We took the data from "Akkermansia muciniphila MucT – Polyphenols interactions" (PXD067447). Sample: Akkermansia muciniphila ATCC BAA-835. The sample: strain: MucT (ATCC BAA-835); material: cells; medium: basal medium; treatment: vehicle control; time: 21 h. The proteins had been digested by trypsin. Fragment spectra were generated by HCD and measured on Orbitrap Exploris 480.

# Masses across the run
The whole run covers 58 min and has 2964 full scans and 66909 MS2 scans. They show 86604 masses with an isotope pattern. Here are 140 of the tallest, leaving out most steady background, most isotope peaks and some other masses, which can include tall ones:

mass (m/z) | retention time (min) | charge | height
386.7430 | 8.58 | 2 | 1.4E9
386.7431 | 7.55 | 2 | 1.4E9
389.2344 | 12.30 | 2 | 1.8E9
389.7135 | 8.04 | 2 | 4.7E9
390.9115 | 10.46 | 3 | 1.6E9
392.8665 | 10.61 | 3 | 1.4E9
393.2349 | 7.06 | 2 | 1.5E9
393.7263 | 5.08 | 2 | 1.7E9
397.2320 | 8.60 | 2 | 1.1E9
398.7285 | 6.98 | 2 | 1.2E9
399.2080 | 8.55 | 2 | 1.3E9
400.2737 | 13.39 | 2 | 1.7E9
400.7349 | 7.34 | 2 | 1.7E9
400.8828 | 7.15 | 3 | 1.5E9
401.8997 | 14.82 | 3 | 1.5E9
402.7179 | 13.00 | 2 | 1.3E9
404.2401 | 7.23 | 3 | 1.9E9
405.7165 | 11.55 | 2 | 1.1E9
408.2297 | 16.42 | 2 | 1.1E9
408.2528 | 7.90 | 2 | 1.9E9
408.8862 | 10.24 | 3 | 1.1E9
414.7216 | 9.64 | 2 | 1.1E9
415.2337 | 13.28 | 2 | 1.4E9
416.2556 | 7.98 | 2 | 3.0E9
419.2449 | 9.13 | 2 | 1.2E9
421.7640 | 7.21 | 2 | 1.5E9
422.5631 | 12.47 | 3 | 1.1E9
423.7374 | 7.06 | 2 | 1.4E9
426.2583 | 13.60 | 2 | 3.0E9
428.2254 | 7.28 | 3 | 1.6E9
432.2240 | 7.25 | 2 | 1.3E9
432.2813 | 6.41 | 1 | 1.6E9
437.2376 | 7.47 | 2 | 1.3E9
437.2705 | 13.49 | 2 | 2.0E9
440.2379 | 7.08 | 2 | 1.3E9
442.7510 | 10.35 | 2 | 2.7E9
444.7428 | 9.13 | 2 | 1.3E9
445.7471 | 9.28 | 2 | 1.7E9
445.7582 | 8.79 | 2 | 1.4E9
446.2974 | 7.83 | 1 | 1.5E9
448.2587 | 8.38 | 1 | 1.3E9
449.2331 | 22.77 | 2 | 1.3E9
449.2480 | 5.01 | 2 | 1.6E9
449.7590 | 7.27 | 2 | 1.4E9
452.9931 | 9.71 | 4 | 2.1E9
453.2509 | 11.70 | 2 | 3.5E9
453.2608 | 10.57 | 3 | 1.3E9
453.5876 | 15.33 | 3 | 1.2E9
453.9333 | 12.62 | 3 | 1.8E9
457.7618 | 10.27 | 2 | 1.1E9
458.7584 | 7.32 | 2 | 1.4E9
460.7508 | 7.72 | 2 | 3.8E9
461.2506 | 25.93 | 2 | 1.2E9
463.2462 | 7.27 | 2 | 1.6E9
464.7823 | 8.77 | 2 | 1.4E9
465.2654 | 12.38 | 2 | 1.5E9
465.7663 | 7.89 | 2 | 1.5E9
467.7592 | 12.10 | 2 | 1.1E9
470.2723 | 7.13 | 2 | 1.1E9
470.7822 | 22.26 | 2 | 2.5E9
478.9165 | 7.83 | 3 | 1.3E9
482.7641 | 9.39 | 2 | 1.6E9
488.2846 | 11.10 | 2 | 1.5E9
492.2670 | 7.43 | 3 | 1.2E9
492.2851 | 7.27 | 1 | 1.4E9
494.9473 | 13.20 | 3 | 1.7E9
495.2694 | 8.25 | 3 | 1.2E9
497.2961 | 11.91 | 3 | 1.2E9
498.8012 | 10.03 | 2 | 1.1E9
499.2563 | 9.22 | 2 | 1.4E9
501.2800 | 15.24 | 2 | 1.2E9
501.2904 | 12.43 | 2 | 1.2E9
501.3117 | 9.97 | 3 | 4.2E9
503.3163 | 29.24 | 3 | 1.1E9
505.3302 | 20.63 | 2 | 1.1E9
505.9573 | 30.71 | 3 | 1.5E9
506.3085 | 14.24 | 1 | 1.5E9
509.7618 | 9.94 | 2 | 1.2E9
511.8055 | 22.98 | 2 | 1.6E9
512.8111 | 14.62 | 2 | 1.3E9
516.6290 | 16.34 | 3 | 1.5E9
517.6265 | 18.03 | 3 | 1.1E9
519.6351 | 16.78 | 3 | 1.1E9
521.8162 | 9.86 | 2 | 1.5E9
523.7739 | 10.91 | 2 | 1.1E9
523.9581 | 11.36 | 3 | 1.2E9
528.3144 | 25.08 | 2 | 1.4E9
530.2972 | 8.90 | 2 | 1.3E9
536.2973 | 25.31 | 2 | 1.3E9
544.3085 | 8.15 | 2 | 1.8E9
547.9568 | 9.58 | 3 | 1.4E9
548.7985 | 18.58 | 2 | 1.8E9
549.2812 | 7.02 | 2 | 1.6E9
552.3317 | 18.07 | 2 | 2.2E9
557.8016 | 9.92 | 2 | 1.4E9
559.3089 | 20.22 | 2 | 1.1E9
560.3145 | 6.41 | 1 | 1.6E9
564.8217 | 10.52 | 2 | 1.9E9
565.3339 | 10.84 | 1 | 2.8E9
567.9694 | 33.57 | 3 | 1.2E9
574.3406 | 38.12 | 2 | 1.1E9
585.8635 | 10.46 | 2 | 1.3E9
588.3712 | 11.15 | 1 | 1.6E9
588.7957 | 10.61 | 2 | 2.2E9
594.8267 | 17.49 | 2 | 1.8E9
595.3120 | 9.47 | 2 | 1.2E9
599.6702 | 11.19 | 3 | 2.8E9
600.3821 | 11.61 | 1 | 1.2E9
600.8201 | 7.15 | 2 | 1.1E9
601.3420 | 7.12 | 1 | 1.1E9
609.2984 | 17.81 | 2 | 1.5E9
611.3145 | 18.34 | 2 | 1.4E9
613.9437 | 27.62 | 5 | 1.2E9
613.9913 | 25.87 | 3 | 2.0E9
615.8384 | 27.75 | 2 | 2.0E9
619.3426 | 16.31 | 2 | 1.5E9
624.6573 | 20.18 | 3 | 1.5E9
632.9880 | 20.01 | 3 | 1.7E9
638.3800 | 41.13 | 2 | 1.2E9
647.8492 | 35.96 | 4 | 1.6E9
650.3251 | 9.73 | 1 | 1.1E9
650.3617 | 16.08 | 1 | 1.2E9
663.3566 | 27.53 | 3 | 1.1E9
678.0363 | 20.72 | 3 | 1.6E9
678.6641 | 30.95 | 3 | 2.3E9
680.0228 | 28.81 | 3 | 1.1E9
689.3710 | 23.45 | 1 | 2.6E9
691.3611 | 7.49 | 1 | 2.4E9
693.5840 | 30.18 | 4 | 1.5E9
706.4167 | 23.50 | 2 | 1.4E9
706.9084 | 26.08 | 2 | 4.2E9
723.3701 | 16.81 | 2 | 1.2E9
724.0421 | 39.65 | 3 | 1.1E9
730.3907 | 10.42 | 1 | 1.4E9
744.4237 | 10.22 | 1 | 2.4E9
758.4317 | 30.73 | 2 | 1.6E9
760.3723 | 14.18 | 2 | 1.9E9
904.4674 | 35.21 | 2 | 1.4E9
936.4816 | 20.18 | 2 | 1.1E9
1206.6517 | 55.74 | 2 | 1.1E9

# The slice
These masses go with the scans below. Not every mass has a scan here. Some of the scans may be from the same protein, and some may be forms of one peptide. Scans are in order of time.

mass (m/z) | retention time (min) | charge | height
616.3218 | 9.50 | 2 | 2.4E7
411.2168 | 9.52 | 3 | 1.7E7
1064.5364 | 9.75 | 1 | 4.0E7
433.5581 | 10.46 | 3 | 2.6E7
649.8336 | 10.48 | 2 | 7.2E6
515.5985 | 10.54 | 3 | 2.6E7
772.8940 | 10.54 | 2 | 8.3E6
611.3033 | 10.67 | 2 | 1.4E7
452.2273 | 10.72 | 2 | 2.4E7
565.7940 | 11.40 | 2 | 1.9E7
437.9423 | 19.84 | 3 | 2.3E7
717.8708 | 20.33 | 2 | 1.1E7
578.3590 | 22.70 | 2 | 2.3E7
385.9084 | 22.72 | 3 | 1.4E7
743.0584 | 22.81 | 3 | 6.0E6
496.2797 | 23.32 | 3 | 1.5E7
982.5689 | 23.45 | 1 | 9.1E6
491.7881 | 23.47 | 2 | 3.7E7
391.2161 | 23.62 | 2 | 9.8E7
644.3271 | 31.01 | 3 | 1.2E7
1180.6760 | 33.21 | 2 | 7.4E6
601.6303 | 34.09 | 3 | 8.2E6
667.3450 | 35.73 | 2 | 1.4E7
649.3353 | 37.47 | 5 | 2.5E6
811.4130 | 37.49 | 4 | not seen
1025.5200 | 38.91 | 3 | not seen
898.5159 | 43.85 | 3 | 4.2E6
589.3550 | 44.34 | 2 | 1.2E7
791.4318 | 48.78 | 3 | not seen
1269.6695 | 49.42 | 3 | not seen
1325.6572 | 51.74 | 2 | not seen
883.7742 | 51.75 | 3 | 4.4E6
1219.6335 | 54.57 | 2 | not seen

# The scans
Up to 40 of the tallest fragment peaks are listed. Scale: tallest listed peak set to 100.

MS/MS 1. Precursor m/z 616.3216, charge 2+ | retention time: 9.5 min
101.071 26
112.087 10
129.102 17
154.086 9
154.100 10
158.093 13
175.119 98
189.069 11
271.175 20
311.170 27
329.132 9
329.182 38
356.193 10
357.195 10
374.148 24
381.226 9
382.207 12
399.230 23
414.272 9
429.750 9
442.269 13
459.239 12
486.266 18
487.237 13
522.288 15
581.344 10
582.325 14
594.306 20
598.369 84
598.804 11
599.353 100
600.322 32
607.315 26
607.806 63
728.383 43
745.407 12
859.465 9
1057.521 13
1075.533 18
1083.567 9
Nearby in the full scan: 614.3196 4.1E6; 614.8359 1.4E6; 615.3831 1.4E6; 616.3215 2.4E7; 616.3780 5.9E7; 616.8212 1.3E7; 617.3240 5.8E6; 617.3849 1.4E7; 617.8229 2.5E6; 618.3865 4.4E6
Marked peaks: 175.119 -> y(1)+, 745.407 -> y(7)+, 429.750 -> y(8)++, 522.288 -> y(10)++, 189.069 -> b(2)+, 374.148 -> b(4)+, 487.237 -> b(5)+, 1057.521 -> b(11)+, 158.093 -> y(1)-NH3+, 600.322 -> y(6)-NH3+, 728.383 -> y(7)-NH3+, 1083.567 -> y(11)-NH3+, 459.239 -> a(5)+, 607.315 -> p-H2O++, 607.806 -> p-NH3++, 356.193 -> internal NIQ, 101.071 -> Q immonium, 112.087 -> R-NH3 immonium
Top candidate: MGANIQGAGTRR
Posterior probability: 0.90
Source protein: UDP-N-acetylglucosamine 1-carboxyvinyltransferase (murA, B2UNJ3)

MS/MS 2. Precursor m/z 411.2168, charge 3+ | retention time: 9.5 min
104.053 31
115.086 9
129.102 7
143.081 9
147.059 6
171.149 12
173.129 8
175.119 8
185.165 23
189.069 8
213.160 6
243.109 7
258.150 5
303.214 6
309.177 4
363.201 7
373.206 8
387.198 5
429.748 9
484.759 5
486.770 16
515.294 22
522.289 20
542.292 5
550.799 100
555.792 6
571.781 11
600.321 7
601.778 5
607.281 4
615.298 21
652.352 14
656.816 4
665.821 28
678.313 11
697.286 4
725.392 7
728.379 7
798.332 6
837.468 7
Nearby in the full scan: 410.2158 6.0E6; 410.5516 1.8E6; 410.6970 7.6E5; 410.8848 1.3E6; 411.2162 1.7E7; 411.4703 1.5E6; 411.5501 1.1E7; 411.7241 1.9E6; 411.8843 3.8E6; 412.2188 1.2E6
The same neutral mass as scan 1, at another charge and at about the same time. The peaks in common include that scan's b(2)+, y(1)+, y(8)++ and y(10)++.
Marked peaks: 175.119 -> y(1)+, 309.177 -> y(6)++, 373.206 -> y(7)++, 429.748 -> y(8)++, 486.770 -> y(9)++, 522.289 -> y(10)++, 550.799 -> y(11)++, 189.069 -> b(2)+, 615.298 -> b(6)+, 600.321 -> y(6)-NH3+, 728.379 -> y(7)-NH3+, 243.109 -> internal GAN, 104.053 -> M immonium
Top candidate: MGANIQGAGTRR
Posterior probability: 0.99
Source protein: UDP-N-acetylglucosamine 1-carboxyvinyltransferase (murA, B2UNJ3)

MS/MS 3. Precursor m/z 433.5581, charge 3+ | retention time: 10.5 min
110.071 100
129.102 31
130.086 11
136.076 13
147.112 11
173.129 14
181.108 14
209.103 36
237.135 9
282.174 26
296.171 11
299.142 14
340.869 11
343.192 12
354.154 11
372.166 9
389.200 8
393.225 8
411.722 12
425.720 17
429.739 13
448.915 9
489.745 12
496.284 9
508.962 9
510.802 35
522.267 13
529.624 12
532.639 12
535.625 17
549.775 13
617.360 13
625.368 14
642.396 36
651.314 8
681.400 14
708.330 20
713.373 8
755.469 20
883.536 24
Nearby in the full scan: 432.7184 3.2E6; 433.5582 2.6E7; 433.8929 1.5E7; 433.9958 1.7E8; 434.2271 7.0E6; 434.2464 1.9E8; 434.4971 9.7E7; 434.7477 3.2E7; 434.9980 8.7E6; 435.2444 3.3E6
Marked peaks: 393.225 -> y(3)+, 522.267 -> y(4)+, 651.314 -> y(5)+, 708.330 -> y(6)+, 549.775 -> y(9)++, 296.171 -> b(5)++, 389.200 -> b(7)++, 173.129 -> a(2)+, 110.071 -> H immonium
Top candidate: SLRPHGEEFAR
Posterior probability: 0.99
Source protein: Glycoside hydrolase family 95 (Amuc_0186, B2UM81)
Probable co-eluting peptide: HAYKNVHQIPRLEK/4 at m/z 434.00, with 147.112 -> y(1)+, 209.103 -> b(2)+, 372.166 -> b(3)+, 642.396 -> y(5)+, 713.373 -> b(6)+, 883.536 -> y(7)+

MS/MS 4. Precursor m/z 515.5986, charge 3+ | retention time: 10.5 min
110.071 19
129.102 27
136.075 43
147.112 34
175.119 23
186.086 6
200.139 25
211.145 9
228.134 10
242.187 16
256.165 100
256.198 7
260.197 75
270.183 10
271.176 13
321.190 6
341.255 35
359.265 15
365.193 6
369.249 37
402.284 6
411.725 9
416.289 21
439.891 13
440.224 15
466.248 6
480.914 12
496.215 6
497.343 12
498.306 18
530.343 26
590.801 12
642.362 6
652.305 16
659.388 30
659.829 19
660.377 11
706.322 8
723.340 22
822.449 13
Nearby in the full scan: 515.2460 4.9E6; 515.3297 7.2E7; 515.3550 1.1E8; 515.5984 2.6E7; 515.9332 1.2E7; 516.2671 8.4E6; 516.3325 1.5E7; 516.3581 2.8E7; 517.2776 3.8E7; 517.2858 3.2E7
Marked peaks: 147.112 -> y(1)+, 402.284 -> y(3)+, 530.343 -> y(4)+, 659.388 -> y(5)+, 822.449 -> y(6)+, 411.725 -> y(6)++, 590.801 -> y(10)++, 439.891 -> y(11)+++, 228.134 -> b(2)+, 365.193 -> b(3)+, 652.305 -> b(6)+, 723.340 -> b(7)+, 129.102 -> y(1)-H2O+, 642.362 -> y(5)-NH3+, 321.190 -> y(5)-H2O++, 706.322 -> b(7)-NH3+, 200.139 -> a(2)+, 110.071 -> H immonium, 136.075 -> Y immonium, 440.224 -> y(11)+++ iso1
Top candidate: NLHSEAAYEQVRK
Posterior probability: 0.99
Source protein: UDP-N-acetylglucosamine 1-carboxyvinyltransferase (murA, B2UNJ3)

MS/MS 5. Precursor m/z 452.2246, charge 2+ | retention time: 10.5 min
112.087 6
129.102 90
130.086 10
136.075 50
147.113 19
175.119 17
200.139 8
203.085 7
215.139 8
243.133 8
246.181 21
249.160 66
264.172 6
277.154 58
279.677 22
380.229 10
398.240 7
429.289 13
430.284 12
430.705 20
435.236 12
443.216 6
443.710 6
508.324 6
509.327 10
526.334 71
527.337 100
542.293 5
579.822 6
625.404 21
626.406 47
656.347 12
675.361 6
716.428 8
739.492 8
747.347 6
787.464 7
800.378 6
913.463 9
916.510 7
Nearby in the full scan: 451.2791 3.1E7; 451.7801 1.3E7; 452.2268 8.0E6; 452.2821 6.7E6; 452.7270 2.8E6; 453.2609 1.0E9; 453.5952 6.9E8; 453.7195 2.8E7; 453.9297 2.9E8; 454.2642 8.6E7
Marked peaks: 147.113 -> y(1)+, 129.102 -> y(1)-H2O+, 130.086 -> y(1)-NH3+, 443.216 -> p-H2O++, 443.710 -> p-NH3++
Top candidate: EGAAEALDK
Posterior probability: 0.60
Source protein: Glycoside hydrolase family 95 (Amuc_0186, B2UM81), if the peptide is right

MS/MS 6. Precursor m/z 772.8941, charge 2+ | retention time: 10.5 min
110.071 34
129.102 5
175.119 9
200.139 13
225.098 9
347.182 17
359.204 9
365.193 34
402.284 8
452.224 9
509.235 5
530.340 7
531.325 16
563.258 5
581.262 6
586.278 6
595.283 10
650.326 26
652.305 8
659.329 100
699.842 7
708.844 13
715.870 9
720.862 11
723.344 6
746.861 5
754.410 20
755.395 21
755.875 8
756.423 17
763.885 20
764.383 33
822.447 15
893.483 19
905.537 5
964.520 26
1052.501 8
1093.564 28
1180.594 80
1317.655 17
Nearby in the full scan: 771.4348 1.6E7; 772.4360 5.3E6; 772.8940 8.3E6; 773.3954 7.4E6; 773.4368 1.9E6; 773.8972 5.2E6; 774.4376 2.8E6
Same neutral mass as scan 4, at another charge and at about the same time. Recurring here: that scan's b(3)+, b(6)+, b(7)+, y(3)+, y(4)+ and y(6)+.
Marked peaks: 402.284 -> y(3)+, 530.340 -> y(4)+, 822.447 -> y(6)+, 893.483 -> y(7)+, 964.520 -> y(8)+, 1093.564 -> y(9)+, 1180.594 -> y(10)+, 1317.655 -> y(11)+, 659.329 -> y(11)++, 715.870 -> y(12)++, 365.193 -> b(3)+, 452.224 -> b(4)+, 581.262 -> b(5)+, 652.305 -> b(6)+, 723.344 -> b(7)+, 699.842 -> b(12)++, 129.102 -> y(1)-H2O+, 650.326 -> y(11)-H2O++, 347.182 -> b(3)-H2O+, 563.258 -> b(5)-H2O+, 200.139 -> a(2)+, 763.885 -> p-H2O++, 764.383 -> p-NH3++, 225.098 -> internal HS, 110.071 -> H immonium
Top candidate: NLHSEAAYEQVRK
Posterior probability: 0.99
Source protein: UDP-N-acetylglucosamine 1-carboxyvinyltransferase (murA, B2UNJ3)

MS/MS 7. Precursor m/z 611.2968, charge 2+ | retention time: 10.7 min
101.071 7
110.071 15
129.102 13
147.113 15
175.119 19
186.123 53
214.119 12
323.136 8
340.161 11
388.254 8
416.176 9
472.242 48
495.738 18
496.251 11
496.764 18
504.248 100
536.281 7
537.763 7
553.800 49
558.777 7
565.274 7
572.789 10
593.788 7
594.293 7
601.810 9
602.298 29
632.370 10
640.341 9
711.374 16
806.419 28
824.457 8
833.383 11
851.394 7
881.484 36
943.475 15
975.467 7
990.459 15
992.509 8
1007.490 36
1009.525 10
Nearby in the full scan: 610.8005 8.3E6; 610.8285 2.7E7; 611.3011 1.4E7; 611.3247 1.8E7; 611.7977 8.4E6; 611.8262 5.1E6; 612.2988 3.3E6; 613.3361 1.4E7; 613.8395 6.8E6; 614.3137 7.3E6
Marked peaks: 175.119 -> y(1)+, 632.370 -> y(5)+, 806.419 -> y(6)+, 943.475 -> y(7)+, 472.242 -> y(7)++, 537.763 -> y(8)++, 416.176 -> b(3)+, 110.071 -> H immonium
Top candidate: FMHC[Propionamide]SELKR
Posterior probability: 0.90
Source protein: UDP-N-acetylglucosamine 1-carboxyvinyltransferase (murA, B2UNJ3)

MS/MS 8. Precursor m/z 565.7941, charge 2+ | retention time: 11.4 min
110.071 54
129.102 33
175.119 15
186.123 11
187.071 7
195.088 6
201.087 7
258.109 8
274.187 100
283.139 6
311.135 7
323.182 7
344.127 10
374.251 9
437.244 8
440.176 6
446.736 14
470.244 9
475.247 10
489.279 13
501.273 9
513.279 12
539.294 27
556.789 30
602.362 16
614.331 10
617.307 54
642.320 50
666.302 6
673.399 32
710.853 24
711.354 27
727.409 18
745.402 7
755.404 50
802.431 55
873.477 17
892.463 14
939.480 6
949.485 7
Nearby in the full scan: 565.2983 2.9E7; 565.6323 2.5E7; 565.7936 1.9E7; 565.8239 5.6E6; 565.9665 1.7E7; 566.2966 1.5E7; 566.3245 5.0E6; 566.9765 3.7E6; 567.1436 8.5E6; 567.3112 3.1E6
Marked peaks: 175.119 -> y(1)+, 374.251 -> y(3)+, 489.279 -> y(4)+, 602.362 -> y(5)+, 673.399 -> y(6)+, 873.477 -> y(8)+, 437.244 -> y(8)++, 501.273 -> y(10)++, 187.071 -> b(2)+, 258.109 -> b(3)+, 311.135 -> b(4)-H2O+, 440.176 -> b(5)-H2O+, 556.789 -> p-H2O++
Top candidate: EGAAEALDKAR
Posterior probability: 0.99
Source protein: Glycoside hydrolase family 95 (Amuc_0186, B2UM81)
Probable co-eluting peptide: RLNEEIHGKPMDVR/3 at m/z 565.30, with 274.187 -> y(2)+, 513.279 -> b(4)+, 617.307 -> y(5)+, 642.320 -> b(5)+, 745.402 -> y(6)+, 755.404 -> b(6)+, 892.463 -> b(7)+, 939.480 -> y(8)+, 949.485 -> b(8)+

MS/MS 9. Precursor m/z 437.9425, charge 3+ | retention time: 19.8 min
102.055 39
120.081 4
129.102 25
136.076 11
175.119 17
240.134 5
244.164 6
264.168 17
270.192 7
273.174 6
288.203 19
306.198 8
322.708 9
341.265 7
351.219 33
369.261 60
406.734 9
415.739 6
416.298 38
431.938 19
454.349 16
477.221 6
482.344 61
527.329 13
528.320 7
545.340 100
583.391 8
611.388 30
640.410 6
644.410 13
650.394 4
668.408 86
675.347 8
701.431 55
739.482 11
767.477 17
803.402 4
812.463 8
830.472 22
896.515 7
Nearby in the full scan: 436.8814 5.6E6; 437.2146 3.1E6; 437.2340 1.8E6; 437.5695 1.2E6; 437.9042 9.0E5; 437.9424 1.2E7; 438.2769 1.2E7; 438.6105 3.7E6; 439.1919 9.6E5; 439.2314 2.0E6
Marked peaks: 175.119 -> y(1)+, 288.203 -> y(2)+, 416.298 -> y(3)+, 545.340 -> y(4)+, 273.174 -> y(4)++, 644.410 -> y(5)+, 322.708 -> y(5)++, 701.431 -> y(6)+, 351.219 -> y(6)++, 830.472 -> y(7)+, 415.739 -> y(7)++, 270.192 -> b(2)+, 369.261 -> b(3)+, 482.344 -> b(4)+, 611.388 -> b(5)+, 306.198 -> b(5)++, 668.408 -> b(6)+, 767.477 -> b(7)+, 896.515 -> b(8)+, 527.329 -> y(4)-H2O+, 264.168 -> y(4)-H2O++, 812.463 -> y(7)-H2O+, 406.734 -> y(7)-H2O++, 650.394 -> b(6)-H2O+, 341.265 -> a(3)+, 454.349 -> a(4)+, 583.391 -> a(5)+, 640.410 -> a(6)+, 739.482 -> a(7)+, 431.938 -> p-H2O+++, 102.055 -> E immonium
Top candidate: RIVIEGVEKLR
Posterior probability: 0.99
Source protein: UDP-N-acetylglucosamine 1-carboxyvinyltransferase (murA, B2UNJ3)

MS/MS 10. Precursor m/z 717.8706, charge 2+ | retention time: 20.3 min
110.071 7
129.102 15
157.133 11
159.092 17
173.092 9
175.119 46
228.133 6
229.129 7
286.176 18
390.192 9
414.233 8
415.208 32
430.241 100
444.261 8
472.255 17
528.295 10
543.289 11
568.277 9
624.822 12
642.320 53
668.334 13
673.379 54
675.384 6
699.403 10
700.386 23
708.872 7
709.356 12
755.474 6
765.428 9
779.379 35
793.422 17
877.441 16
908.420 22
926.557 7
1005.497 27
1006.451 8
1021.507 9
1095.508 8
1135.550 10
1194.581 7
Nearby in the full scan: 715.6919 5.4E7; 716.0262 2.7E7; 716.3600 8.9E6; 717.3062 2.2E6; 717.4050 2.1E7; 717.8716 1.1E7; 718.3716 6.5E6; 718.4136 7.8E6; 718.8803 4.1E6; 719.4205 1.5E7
Marked peaks: 175.119 -> y(1)+, 430.241 -> y(4)+, 642.320 -> y(6)+, 779.379 -> y(7)+, 390.192 -> y(7)++, 908.420 -> y(8)+, 1021.507 -> y(9)+, 1135.550 -> y(10)+, 568.277 -> y(10)++, 624.822 -> y(11)++, 668.334 -> y(12)++, 414.233 -> b(4)+, 793.422 -> b(7)+, 1005.497 -> b(9)+, 229.129 -> y(2)-NH3+, 765.428 -> a(7)+, 708.872 -> p-H2O++, 709.356 -> p-NH3++, 228.133 -> internal LN, 110.071 -> H immonium
Top candidate: VSLNLEHPDPSAR
Posterior probability: 0.75
Other candidates: VSLNLEHPDPASR - 0.20
Different peptides fit this precursor.
Source protein: Glycoside hydrolase family 95 (Amuc_0186, B2UM81), if the peptide is right

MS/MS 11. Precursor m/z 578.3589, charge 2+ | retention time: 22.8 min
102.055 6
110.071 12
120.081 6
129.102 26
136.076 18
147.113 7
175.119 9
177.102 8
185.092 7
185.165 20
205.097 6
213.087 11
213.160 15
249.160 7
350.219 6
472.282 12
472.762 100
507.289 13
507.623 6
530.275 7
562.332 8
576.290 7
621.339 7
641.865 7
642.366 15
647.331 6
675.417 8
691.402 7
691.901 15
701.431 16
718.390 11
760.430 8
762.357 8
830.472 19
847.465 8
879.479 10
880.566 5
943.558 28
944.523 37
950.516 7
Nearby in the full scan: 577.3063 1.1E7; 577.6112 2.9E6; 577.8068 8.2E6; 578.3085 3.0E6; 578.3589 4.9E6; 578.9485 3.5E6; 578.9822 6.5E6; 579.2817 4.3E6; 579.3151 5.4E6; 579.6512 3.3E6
Against scan 9, the neutral mass is about 156.10 Da lighter. The peaks in common include that scan's y(1)+, y(6)+ and y(7)+. Moved by the same mass: scan 9's b(3)+ to 213.160 (b(2)+ here).
Marked peaks: 175.119 -> y(1)+, 701.431 -> y(6)+, 830.472 -> y(7)+, 943.558 -> y(8)+, 472.282 -> y(8)++, 213.160 -> b(2)+, 185.165 -> a(2)+, 102.055 -> E immonium
Top candidate: IVIEGVEKLR
Posterior probability: 0.90
Source protein: UDP-N-acetylglucosamine 1-carboxyvinyltransferase (murA, B2UNJ3)

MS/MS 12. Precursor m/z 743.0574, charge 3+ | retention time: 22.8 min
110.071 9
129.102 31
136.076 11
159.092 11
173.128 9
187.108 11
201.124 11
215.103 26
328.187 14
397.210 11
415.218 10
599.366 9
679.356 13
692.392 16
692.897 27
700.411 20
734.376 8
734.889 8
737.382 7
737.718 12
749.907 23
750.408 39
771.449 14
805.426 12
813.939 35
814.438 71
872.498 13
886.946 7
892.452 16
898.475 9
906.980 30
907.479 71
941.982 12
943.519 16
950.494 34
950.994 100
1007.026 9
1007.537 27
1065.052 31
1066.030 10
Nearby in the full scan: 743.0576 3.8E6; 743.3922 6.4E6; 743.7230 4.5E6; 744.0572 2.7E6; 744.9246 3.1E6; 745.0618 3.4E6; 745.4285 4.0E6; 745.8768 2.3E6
Marked peaks: 599.366 -> y(6)+, 700.411 -> y(7)+, 771.449 -> y(8)+, 872.498 -> y(9)+, 943.519 -> y(10)+, 692.392 -> y(14)++, 749.907 -> y(15)++, 813.939 -> y(16)++, 906.980 -> y(17)++, 950.494 -> y(18)++, 1007.026 -> y(19)++, 215.103 -> b(2)+, 328.187 -> b(3)+, 415.218 -> b(4)+, 129.102 -> y(1)-H2O+, 805.426 -> y(16)-NH3++, 898.475 -> y(17)-NH3++, 941.982 -> y(18)-NH3++, 397.210 -> b(4)-H2O+, 187.108 -> a(2)+, 737.382 -> p-NH3+++, 173.128 -> internal LS-CO, 201.124 -> internal LS, 159.092 -> W immonium, 692.897 -> y(14)++ iso1, 737.718 -> p-NH3+++ iso1, 750.408 -> y(15)++ iso1
Top candidate: VDLSWQDGRVQATATAARPGK
Posterior probability: 0.99
Source protein: Glycoside hydrolase family 95 (Amuc_0186, B2UM81)

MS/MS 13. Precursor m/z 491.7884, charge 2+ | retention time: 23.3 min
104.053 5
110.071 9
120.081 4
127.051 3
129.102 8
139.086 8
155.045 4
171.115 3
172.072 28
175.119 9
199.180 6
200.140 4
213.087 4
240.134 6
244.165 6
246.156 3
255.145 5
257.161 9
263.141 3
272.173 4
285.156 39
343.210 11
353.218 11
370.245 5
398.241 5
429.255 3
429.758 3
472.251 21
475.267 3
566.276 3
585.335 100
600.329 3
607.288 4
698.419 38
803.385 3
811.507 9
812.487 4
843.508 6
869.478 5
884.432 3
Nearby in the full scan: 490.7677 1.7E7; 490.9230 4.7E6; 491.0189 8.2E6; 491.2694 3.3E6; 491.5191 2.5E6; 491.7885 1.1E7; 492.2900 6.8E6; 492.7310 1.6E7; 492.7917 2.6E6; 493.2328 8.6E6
Marked peaks: 175.119 -> y(1)+, 272.173 -> y(2)+, 343.210 -> y(3)+, 472.251 -> y(4)+, 585.335 -> y(5)+, 698.419 -> y(6)+, 811.507 -> y(7)+, 172.072 -> b(2)+, 285.156 -> b(3)+, 398.241 -> b(4)+, 255.145 -> y(2)-NH3+, 155.045 -> b(2)-NH3+, 257.161 -> a(3)+, 370.245 -> a(4)+
Top candidate: GNLIIEAPR
Posterior probability: 0.99
Source protein: UDP-N-acetylglucosamine 1-carboxyvinyltransferase (murA, B2UNJ3)

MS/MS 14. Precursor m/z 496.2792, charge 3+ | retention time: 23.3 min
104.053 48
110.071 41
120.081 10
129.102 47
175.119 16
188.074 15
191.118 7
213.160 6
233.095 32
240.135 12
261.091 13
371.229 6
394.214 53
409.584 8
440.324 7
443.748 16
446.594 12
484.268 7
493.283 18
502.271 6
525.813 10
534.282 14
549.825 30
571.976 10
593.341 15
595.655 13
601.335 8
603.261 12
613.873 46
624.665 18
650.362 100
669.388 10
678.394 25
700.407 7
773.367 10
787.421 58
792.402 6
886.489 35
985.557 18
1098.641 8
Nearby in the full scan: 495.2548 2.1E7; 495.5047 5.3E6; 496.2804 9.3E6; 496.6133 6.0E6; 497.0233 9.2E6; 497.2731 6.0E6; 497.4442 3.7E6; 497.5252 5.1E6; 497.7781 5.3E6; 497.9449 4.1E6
Marked peaks: 175.119 -> y(1)+, 593.341 -> y(5)+, 650.362 -> y(6)+, 787.421 -> y(7)+, 394.214 -> y(7)++, 886.489 -> y(8)+, 443.748 -> y(8)++, 985.557 -> y(9)+, 493.283 -> y(9)++, 1098.641 -> y(10)+, 549.825 -> y(10)++, 613.873 -> y(11)++, 409.584 -> y(11)+++, 678.394 -> y(12)++, 261.091 -> b(2)+, 502.271 -> b(4)+, 601.335 -> b(5)+, 700.407 -> b(6)+, 669.388 -> y(12)-H2O++, 233.095 -> a(2)+, 213.160 -> internal LV, 371.229 -> internal EKL, 440.324 -> internal KLVV, 104.053 -> M immonium, 110.071 -> H immonium, 120.081 -> F immonium
Top candidate: MEKLVVHGGFTLR
Posterior probability: 0.99
Source protein: UDP-N-acetylglucosamine 1-carboxyvinyltransferase (murA, B2UNJ3)

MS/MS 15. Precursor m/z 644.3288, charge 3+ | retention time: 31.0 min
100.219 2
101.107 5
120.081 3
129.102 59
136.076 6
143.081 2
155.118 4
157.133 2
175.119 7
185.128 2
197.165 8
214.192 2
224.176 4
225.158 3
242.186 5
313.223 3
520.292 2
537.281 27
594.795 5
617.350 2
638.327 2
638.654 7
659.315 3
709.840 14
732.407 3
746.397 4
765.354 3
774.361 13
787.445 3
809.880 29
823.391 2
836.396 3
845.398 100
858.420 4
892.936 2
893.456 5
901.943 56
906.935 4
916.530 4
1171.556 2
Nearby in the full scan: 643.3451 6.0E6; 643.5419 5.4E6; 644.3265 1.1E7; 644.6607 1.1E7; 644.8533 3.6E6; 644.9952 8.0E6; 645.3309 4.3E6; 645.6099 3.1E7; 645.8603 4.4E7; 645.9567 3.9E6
Marked peaks: 175.119 -> y(1)+, 520.292 -> y(4)+, 537.281 -> y(8)++, 594.795 -> y(9)++, 659.315 -> y(10)++, 709.840 -> y(11)++, 774.361 -> y(12)++, 809.880 -> y(13)++, 845.398 -> y(14)++, 901.943 -> y(15)++, 242.186 -> b(2)+, 313.223 -> b(3)+, 858.420 -> b(8)+, 746.397 -> y(6)-NH3+, 1171.556 -> y(9)-NH3+, 765.354 -> y(12)-H2O++, 836.396 -> y(14)-H2O++, 892.936 -> y(15)-H2O++, 224.176 -> b(2)-H2O+, 225.158 -> b(2)-NH3+, 101.107 -> a(1)+, 214.192 -> a(2)+, 638.327 -> p-H2O+++, 638.654 -> p-NH3+++, 143.081 -> internal AA, 157.133 -> internal LA-CO, 185.128 -> internal LA, 120.081 -> F immonium, 136.076 -> Y immonium
Top candidate: KLAAETEDYFSRLMTR
Posterior probability: 0.99
Source protein: Glycoside hydrolase family 95 (Amuc_0186, B2UM81)

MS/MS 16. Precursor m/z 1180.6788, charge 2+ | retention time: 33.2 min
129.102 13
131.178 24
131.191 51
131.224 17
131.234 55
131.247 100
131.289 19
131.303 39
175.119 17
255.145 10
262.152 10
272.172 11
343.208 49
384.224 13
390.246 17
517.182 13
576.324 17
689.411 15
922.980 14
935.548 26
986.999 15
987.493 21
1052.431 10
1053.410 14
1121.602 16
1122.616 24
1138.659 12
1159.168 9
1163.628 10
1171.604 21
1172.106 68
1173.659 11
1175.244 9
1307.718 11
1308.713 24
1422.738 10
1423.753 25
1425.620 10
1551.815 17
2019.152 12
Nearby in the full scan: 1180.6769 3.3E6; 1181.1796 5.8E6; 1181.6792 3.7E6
Relative to scan 13, the neutral mass is about 1377.78 Da heavier. The peaks in common include that scan's y(1)+, y(2)+ and y(3)+.
Marked peaks: 175.119 -> y(1)+, 272.172 -> y(2)+, 343.208 -> y(3)+, 1138.659 -> y(10)+, 384.224 -> b(4)+, 255.145 -> y(2)-NH3+
Top candidate: AIQALGAQVQIERGNLIIEAPR
Posterior probability: 0.60
Source protein: UDP-N-acetylglucosamine 1-carboxyvinyltransferase (murA, B2UNJ3), if the peptide is right

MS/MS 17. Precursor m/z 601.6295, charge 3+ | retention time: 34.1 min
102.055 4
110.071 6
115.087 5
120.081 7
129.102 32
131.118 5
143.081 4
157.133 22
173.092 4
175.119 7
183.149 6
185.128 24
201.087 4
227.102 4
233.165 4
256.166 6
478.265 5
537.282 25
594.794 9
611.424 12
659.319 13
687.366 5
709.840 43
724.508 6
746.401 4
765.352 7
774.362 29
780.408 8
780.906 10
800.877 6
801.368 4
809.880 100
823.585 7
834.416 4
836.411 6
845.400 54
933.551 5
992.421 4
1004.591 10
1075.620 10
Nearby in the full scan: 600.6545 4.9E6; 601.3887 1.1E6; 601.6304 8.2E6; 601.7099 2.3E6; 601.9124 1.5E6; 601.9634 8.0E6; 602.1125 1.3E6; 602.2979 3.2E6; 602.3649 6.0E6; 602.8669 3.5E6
Compared with scan 15, this peptide measures about 128.10 Da lighter. Recurring here: that scan's y(1)+, y(8)++, y(9)++, y(10)++, y(11)++, y(12)++, y(13)++ and y(14)++. Shifted by that mass: scan 15's b(3)+ to 185.128 (b(2)+ here).
Marked peaks: 175.119 -> y(1)+, 537.282 -> y(8)++, 594.794 -> y(9)++, 659.319 -> y(10)++, 709.840 -> y(11)++, 774.362 -> y(12)++, 809.880 -> y(13)++, 845.400 -> y(14)++, 185.128 -> b(2)+, 256.166 -> b(3)+, 746.401 -> y(6)-NH3+, 765.352 -> y(12)-H2O++, 800.877 -> y(13)-H2O++, 801.368 -> y(13)-NH3++, 157.133 -> a(2)+, 115.087 -> internal AA-CO, 143.081 -> internal AA, 173.092 -> internal AE-CO, 201.087 -> internal AE, 102.055 -> E immonium, 120.081 -> F immonium
Top candidate: LAAETEDYFSRLMTR
Posterior probability: 0.99
Source protein: Glycoside hydrolase family 95 (Amuc_0186, B2UM81)

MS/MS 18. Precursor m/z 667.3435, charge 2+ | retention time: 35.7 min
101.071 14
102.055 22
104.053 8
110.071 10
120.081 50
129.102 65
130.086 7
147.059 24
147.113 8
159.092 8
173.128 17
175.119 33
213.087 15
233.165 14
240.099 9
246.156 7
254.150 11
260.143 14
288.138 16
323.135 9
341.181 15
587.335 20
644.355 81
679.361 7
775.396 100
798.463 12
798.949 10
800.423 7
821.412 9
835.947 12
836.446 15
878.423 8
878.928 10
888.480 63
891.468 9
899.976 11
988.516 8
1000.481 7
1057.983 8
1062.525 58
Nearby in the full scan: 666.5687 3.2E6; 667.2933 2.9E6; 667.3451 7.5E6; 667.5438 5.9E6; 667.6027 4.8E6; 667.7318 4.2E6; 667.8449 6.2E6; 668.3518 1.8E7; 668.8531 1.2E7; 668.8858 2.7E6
Marked peaks: 175.119 -> y(1)+, 246.156 -> y(2)+, 587.335 -> y(5)+, 644.355 -> y(6)+, 775.396 -> y(7)+, 888.480 -> y(8)+, 1062.525 -> y(9)+, 254.150 -> b(3)-H2O+, 260.143 -> internal IC[Propionamide]-CO, 288.138 -> internal IC[Propionamide], 104.053 -> M immonium
Top candidate: ASIC[Propionamide]LMGPLMAR
Posterior probability: 0.90
Source protein: UDP-N-acetylglucosamine 1-carboxyvinyltransferase (murA, B2UNJ3)

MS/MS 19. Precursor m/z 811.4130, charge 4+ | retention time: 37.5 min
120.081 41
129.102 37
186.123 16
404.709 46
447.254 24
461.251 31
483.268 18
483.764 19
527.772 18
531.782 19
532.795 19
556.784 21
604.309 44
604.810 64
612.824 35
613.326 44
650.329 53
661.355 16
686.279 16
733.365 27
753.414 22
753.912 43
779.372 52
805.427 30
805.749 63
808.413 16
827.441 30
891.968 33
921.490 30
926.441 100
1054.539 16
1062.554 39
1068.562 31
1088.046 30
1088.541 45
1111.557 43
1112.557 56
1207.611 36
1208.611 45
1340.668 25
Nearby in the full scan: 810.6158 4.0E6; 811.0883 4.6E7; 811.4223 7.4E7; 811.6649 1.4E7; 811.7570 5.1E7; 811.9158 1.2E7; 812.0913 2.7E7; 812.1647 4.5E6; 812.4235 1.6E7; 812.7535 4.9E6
Marked peaks: 1062.554 -> y(9)+, 531.782 -> y(9)++, 1088.046 -> y(19)++, 808.413 -> b(7)+, 404.709 -> b(7)++, 921.490 -> b(8)+, 461.251 -> b(8)++, 1068.562 -> b(9)+, 129.102 -> y(1)-H2O+, 686.279 -> internal PGTEWD, 120.081 -> F immonium, 1088.541 -> y(19)++ iso1
Top candidate: HISHLYGLFPGTEWDVLNTPEYAEAVRK
Posterior probability: 0.60
Source protein: Glycoside hydrolase family 95 (Amuc_0186, B2UM81), if the peptide is right
Probable co-eluting peptide: RFEKGDIFVDLGKFEGVMTSR/3 at m/z 811.09, with 650.329 -> y(6)+, 733.365 -> b(6)+, 779.372 -> y(7)+, 926.441 -> y(8)+, 1054.539 -> y(9)+, 1111.557 -> y(10)+, 1207.611 -> b(10)+

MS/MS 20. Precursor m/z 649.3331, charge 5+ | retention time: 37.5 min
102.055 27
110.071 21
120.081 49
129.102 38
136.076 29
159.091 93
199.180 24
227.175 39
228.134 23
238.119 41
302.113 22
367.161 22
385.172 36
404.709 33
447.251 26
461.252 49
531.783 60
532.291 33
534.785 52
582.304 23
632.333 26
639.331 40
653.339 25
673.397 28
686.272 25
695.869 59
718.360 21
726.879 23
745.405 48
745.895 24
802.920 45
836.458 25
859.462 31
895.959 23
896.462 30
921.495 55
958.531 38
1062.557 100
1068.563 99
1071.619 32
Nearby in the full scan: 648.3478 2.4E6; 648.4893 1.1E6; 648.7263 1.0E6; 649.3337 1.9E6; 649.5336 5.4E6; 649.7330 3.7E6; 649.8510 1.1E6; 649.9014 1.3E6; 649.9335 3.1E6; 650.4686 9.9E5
Marked peaks: 673.397 -> y(6)+, 836.458 -> y(7)+, 1062.557 -> y(9)+, 531.783 -> y(9)++, 582.304 -> y(10)++, 639.331 -> y(11)++, 695.869 -> y(12)++, 745.405 -> y(13)++, 802.920 -> y(14)++, 895.959 -> y(15)++, 404.709 -> b(7)++, 921.495 -> b(8)+, 461.252 -> b(8)++, 1068.563 -> b(9)+, 534.785 -> b(9)++, 129.102 -> y(1)-H2O+, 653.339 -> b(12)-H2O++, 228.134 -> internal LN, 302.113 -> internal WD, 385.172 -> internal PGTE, 102.055 -> E immonium, 110.071 -> H immonium, 120.081 -> F immonium, 136.076 -> Y immonium, 159.091 -> W immonium, 896.462 -> y(15)++ iso1
Top candidate: HISHLYGLFPGTEWDVLNTPEYAEAVRK
Posterior probability: 0.90
Source protein: Glycoside hydrolase family 95 (Amuc_0186, B2UM81)
Probable co-eluting peptide: ILIVNLSQLER/2 at m/z 649.40, with 227.175 -> b(2)+, 632.333 -> y(5)+, 859.462 -> y(7)+, 958.531 -> y(8)+, 1071.619 -> y(9)+

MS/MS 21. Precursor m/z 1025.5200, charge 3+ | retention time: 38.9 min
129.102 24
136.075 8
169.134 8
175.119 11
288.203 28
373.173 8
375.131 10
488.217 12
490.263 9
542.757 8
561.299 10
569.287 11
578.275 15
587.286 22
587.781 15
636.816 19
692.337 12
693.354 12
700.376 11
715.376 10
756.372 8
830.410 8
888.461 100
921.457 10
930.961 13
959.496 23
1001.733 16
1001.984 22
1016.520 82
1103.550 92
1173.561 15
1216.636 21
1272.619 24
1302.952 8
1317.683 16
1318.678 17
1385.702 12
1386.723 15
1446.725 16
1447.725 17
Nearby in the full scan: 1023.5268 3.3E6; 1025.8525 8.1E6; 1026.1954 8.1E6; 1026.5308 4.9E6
Marked peaks: 175.119 -> y(1)+, 288.203 -> y(2)+, 490.263 -> y(4)+, 561.299 -> y(5)+, 692.337 -> y(6)+, 888.461 -> y(8)+, 959.496 -> y(9)+, 1016.520 -> y(10)+, 1103.550 -> y(11)+, 1216.636 -> y(12)+, 1317.683 -> y(13)+, 1446.725 -> y(14)+, 375.131 -> b(4)+, 488.217 -> b(5)+, 715.376 -> b(7)+, 830.410 -> b(8)+, 1173.561 -> b(12)+, 587.286 -> b(12)++, 1272.619 -> b(13)+, 636.816 -> b(13)++, 1385.702 -> b(14)+, 693.354 -> b(14)++, 542.757 -> b(11)-H2O++, 578.275 -> b(12)-H2O++, 756.372 -> b(16)-H2O++, 921.457 -> b(19)-NH3++, 373.173 -> internal SGVE, 1318.678 -> y(13)+ iso1, 1447.725 -> y(14)+ iso1
Top candidate: MGADIKVDNGTAVISGVETLSGAPVMASDLR
Posterior probability: 0.99
Source protein: UDP-N-acetylglucosamine 1-carboxyvinyltransferase (murA, B2UNJ3)

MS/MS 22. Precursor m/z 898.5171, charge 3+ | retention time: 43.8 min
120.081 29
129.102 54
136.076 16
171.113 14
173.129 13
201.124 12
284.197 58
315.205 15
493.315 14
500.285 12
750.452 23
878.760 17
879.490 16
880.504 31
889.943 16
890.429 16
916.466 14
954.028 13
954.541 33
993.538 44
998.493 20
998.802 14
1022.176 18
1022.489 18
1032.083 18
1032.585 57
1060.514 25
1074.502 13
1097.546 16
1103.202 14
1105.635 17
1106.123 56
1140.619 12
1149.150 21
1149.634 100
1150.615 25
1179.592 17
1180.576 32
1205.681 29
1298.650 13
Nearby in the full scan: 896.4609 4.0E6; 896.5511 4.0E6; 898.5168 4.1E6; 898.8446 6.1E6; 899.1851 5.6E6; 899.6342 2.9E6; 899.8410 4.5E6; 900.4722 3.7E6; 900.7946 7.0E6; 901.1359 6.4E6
Marked peaks: 493.315 -> y(4)+, 750.452 -> y(7)+, 879.490 -> y(8)+, 993.538 -> y(9)+, 1205.681 -> y(11)+, 880.504 -> y(16)++, 954.028 -> y(17)++, 1032.083 -> y(19)++, 171.113 -> b(2)+, 284.197 -> b(3)+, 129.102 -> y(1)-H2O+, 1140.619 -> y(21)-NH3++, 120.081 -> F immonium
Top candidate: LGILSFGVFPKETVVLNEGSIFAKK
Posterior probability: 0.99
Source protein: Glycoside hydrolase family 95 (Amuc_0186, B2UM81)

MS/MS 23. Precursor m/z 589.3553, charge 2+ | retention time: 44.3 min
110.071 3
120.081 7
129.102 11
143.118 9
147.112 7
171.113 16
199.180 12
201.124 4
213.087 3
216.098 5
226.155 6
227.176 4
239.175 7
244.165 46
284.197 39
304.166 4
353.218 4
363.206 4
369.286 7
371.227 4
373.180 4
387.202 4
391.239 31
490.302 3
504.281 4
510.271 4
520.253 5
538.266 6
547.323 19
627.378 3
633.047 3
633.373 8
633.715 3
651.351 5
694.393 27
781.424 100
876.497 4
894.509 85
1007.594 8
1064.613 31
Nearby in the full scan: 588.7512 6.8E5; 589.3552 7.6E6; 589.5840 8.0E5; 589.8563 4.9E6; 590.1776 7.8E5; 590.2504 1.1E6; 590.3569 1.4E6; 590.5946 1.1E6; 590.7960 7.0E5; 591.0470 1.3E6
Marked peaks: 147.112 -> y(1)+, 244.165 -> y(2)+, 490.302 -> y(4)+, 547.323 -> y(5)+, 694.393 -> y(6)+, 781.424 -> y(7)+, 894.509 -> y(8)+, 1007.594 -> y(9)+, 1064.613 -> y(10)+, 171.113 -> b(2)+, 284.197 -> b(3)+, 129.102 -> y(1)-H2O+, 226.155 -> y(2)-H2O+, 876.497 -> y(8)-H2O+, 143.118 -> a(2)+, 199.180 -> internal IL-CO, 201.124 -> internal LS, 227.176 -> internal IL, 304.166 -> internal FGV, 371.227 -> internal GILS, 120.081 -> F immonium
Top candidate: LGILSFGVFPK
Posterior probability: 0.99
Source protein: Glycoside hydrolase family 95 (Amuc_0186, B2UM81)

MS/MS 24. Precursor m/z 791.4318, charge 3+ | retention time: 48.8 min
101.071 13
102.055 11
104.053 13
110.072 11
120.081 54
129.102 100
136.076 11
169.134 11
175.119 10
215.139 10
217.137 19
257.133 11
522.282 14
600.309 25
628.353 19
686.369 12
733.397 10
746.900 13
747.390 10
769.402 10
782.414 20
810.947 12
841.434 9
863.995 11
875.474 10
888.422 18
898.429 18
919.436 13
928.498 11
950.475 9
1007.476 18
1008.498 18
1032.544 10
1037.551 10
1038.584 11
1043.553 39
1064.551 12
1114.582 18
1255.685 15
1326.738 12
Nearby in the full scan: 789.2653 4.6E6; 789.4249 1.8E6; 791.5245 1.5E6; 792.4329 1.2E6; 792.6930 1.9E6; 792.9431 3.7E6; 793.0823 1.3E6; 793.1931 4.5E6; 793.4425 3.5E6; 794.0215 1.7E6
Marked peaks: 875.474 -> y(7)+, 1043.553 -> y(9)+, 522.282 -> y(9)++, 1114.582 -> y(10)+, 919.436 -> b(8)+, 129.102 -> y(1)-H2O+, 928.498 -> y(8)-H2O+, 217.137 -> a(2)+, 101.071 -> Q immonium, 104.053 -> M immonium, 120.081 -> F immonium
Top candidate: IMQDGFQVILLAPALADDWKK
Posterior probability: 0.60
Source protein: Glycoside hydrolase family 95 (Amuc_0186, B2UM81), if the peptide is right

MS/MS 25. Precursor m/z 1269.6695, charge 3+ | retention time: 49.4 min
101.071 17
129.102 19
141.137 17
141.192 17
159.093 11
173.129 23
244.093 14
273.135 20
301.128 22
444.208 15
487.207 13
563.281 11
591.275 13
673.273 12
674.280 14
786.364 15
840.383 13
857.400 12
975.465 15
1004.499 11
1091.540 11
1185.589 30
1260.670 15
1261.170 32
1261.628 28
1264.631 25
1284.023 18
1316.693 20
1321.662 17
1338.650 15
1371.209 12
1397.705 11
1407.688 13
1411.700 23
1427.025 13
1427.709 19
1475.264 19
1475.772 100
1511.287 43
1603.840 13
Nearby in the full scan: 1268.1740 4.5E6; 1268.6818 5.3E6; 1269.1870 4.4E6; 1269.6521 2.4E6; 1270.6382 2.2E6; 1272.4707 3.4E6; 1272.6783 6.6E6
Marked peaks: -
Top candidate: unassigned

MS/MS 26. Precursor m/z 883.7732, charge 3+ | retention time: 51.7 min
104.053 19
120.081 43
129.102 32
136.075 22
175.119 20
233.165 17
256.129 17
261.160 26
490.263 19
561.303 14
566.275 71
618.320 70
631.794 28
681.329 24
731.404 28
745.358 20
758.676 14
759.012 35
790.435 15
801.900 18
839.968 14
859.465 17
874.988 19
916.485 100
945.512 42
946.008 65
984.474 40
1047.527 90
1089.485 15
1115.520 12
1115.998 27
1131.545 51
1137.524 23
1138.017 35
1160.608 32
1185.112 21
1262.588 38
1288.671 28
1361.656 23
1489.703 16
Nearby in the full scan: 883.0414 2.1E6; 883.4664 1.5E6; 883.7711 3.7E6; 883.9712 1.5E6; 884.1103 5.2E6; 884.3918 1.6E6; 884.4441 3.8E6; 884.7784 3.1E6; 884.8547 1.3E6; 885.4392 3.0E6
Marked peaks: 175.119 -> y(1)+, 490.263 -> y(4)+, 561.303 -> y(5)+, 618.320 -> y(6)+, 731.404 -> y(7)+, 859.465 -> y(8)+, 916.485 -> y(9)+, 1047.527 -> y(10)+, 1160.608 -> y(11)+, 1288.671 -> y(12)+, 984.474 -> b(9)+, 1131.545 -> b(10)+, 566.275 -> b(10)++, 1262.588 -> b(11)+, 631.794 -> b(11)++, 1361.656 -> b(12)+, 681.329 -> b(12)++, 1489.703 -> b(13)+, 745.358 -> b(13)++, 801.900 -> b(14)++, 120.081 -> b(2)-NH3++, 104.053 -> M immonium
Top candidate: RVPDVSDTNFMVQIMGQLGASVER
Posterior probability: 0.99
Source protein: UDP-N-acetylglucosamine 1-carboxyvinyltransferase (murA, B2UNJ3)

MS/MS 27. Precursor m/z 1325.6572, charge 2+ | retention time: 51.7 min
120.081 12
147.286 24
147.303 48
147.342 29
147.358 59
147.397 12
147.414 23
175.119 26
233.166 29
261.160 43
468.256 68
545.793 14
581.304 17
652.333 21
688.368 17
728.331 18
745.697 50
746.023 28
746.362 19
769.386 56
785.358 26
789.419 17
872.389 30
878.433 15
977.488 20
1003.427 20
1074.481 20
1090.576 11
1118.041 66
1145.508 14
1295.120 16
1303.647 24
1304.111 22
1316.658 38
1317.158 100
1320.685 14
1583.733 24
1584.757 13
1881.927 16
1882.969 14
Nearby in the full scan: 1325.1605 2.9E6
Marked peaks: 175.119 -> y(1)+, 1881.927 -> y(17)+, 468.256 -> b(4)+, 769.386 -> b(7)+, 1316.658 -> p-H2O++, 1317.158 -> p-NH3++, 120.081 -> F immonium
Top candidate: RVPDVSDTNFMVQ[Deamidated]IMGQLGASVER
Posterior probability: 0.25
Other candidates: RVPDVSDTNFMVQIMGQ[Deamidated]LGASVER - 0.15; RVPDVSDTNFMVQIMGQLGASVER selected as M+1 - 0.10
Source protein: UDP-N-acetylglucosamine 1-carboxyvinyltransferase (murA, B2UNJ3), if the peptide is right

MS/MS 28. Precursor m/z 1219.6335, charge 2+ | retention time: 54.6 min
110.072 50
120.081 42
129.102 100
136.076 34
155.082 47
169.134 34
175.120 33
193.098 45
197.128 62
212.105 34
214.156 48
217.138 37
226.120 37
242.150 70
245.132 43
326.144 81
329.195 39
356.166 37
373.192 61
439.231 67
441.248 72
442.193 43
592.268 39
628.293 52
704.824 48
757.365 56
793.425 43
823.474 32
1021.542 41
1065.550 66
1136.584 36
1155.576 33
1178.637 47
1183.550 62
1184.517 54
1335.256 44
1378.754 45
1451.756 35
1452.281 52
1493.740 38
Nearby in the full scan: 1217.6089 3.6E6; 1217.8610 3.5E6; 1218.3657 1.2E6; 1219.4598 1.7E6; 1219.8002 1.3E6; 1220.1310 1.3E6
Marked peaks: -
Top candidate: none found

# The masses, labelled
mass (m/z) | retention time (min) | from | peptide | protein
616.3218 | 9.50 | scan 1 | MGANIQGAGTRR | murA
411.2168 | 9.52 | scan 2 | MGANIQGAGTRR | murA
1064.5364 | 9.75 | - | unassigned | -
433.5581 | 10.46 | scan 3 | SLRPHGEEFAR | Glycoside hydrolase family 95 (B2UM81)
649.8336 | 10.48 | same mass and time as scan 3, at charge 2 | SLRPHGEEFAR | Glycoside hydrolase family 95 (B2UM81)
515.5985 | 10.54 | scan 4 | NLHSEAAYEQVRK | murA
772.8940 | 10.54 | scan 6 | NLHSEAAYEQVRK | murA
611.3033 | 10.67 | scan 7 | FMHC[Propionamide]SELKR | murA
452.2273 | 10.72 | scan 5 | EGAAEALDK (uncertain) | Glycoside hydrolase family 95 (B2UM81), if the peptide is right
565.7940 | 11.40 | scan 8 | EGAAEALDKAR | Glycoside hydrolase family 95 (B2UM81)
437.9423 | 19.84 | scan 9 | RIVIEGVEKLR | murA
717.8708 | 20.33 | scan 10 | VSLNLEHPDPSAR (uncertain) | Glycoside hydrolase family 95 (B2UM81), if the peptide is right
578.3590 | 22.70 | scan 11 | IVIEGVEKLR | murA
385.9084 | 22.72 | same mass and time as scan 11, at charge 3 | IVIEGVEKLR | murA
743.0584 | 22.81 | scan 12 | VDLSWQDGRVQATATAARPGK | Glycoside hydrolase family 95 (B2UM81)
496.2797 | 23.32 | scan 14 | MEKLVVHGGFTLR | murA
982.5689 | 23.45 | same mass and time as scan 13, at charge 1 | GNLIIEAPR | murA
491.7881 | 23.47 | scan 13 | GNLIIEAPR | murA
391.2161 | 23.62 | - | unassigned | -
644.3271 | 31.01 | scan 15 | KLAAETEDYFSRLMTR | Glycoside hydrolase family 95 (B2UM81)
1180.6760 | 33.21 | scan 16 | AIQALGAQVQIERGNLIIEAPR (uncertain) | murA, if the peptide is right
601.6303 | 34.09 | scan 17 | LAAETEDYFSRLMTR | Glycoside hydrolase family 95 (B2UM81)
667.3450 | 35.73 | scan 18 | ASIC[Propionamide]LMGPLMAR | murA
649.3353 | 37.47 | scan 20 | HISHLYGLFPGTEWDVLNTPEYAEAVRK | Glycoside hydrolase family 95 (B2UM81)
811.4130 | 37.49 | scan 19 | HISHLYGLFPGTEWDVLNTPEYAEAVRK (uncertain) | Glycoside hydrolase family 95 (B2UM81), if the peptide is right
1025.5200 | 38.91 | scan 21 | MGADIKVDNGTAVISGVETLSGAPVMASDLR | murA
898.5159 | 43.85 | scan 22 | LGILSFGVFPKETVVLNEGSIFAKK | Glycoside hydrolase family 95 (B2UM81)
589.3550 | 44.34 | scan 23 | LGILSFGVFPK | Glycoside hydrolase family 95 (B2UM81)
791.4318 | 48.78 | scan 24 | IMQDGFQVILLAPALADDWKK (uncertain) | Glycoside hydrolase family 95 (B2UM81), if the peptide is right
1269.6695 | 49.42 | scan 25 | unassigned | -
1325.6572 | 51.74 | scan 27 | RVPDVSDTNFMVQ[Deamidated]IMGQLGASVER (only a guess) | murA, if the peptide is right
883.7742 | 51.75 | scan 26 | RVPDVSDTNFMVQIMGQLGASVER | murA
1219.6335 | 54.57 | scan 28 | unassigned | -

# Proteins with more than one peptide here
- Scans 1, 2, 4, 6, 7, 9, 11, 13, 14, 18, 21 and 26: 10 peptides of UDP-N-acetylglucosamine 1-carboxyvinyltransferase (murA, B2UNJ3). These scans cover residues 1-13, 43-66, 77-89, 92-103, 141-149, 204-225 and 336-375 of its 425 residues. Scans 16 and 27 may belong here too.
- Scans 3, 8, 12, 15, 17, 20, 22 and 23: 8 peptides of Glycoside hydrolase family 95 (Amuc_0186, B2UM81). These scans cover residues 51-75, 81-91, 290-305, 410-420, 596-623 and 739-759 of its 788 residues. Scans 5, 10, 19 and 24 may belong here too.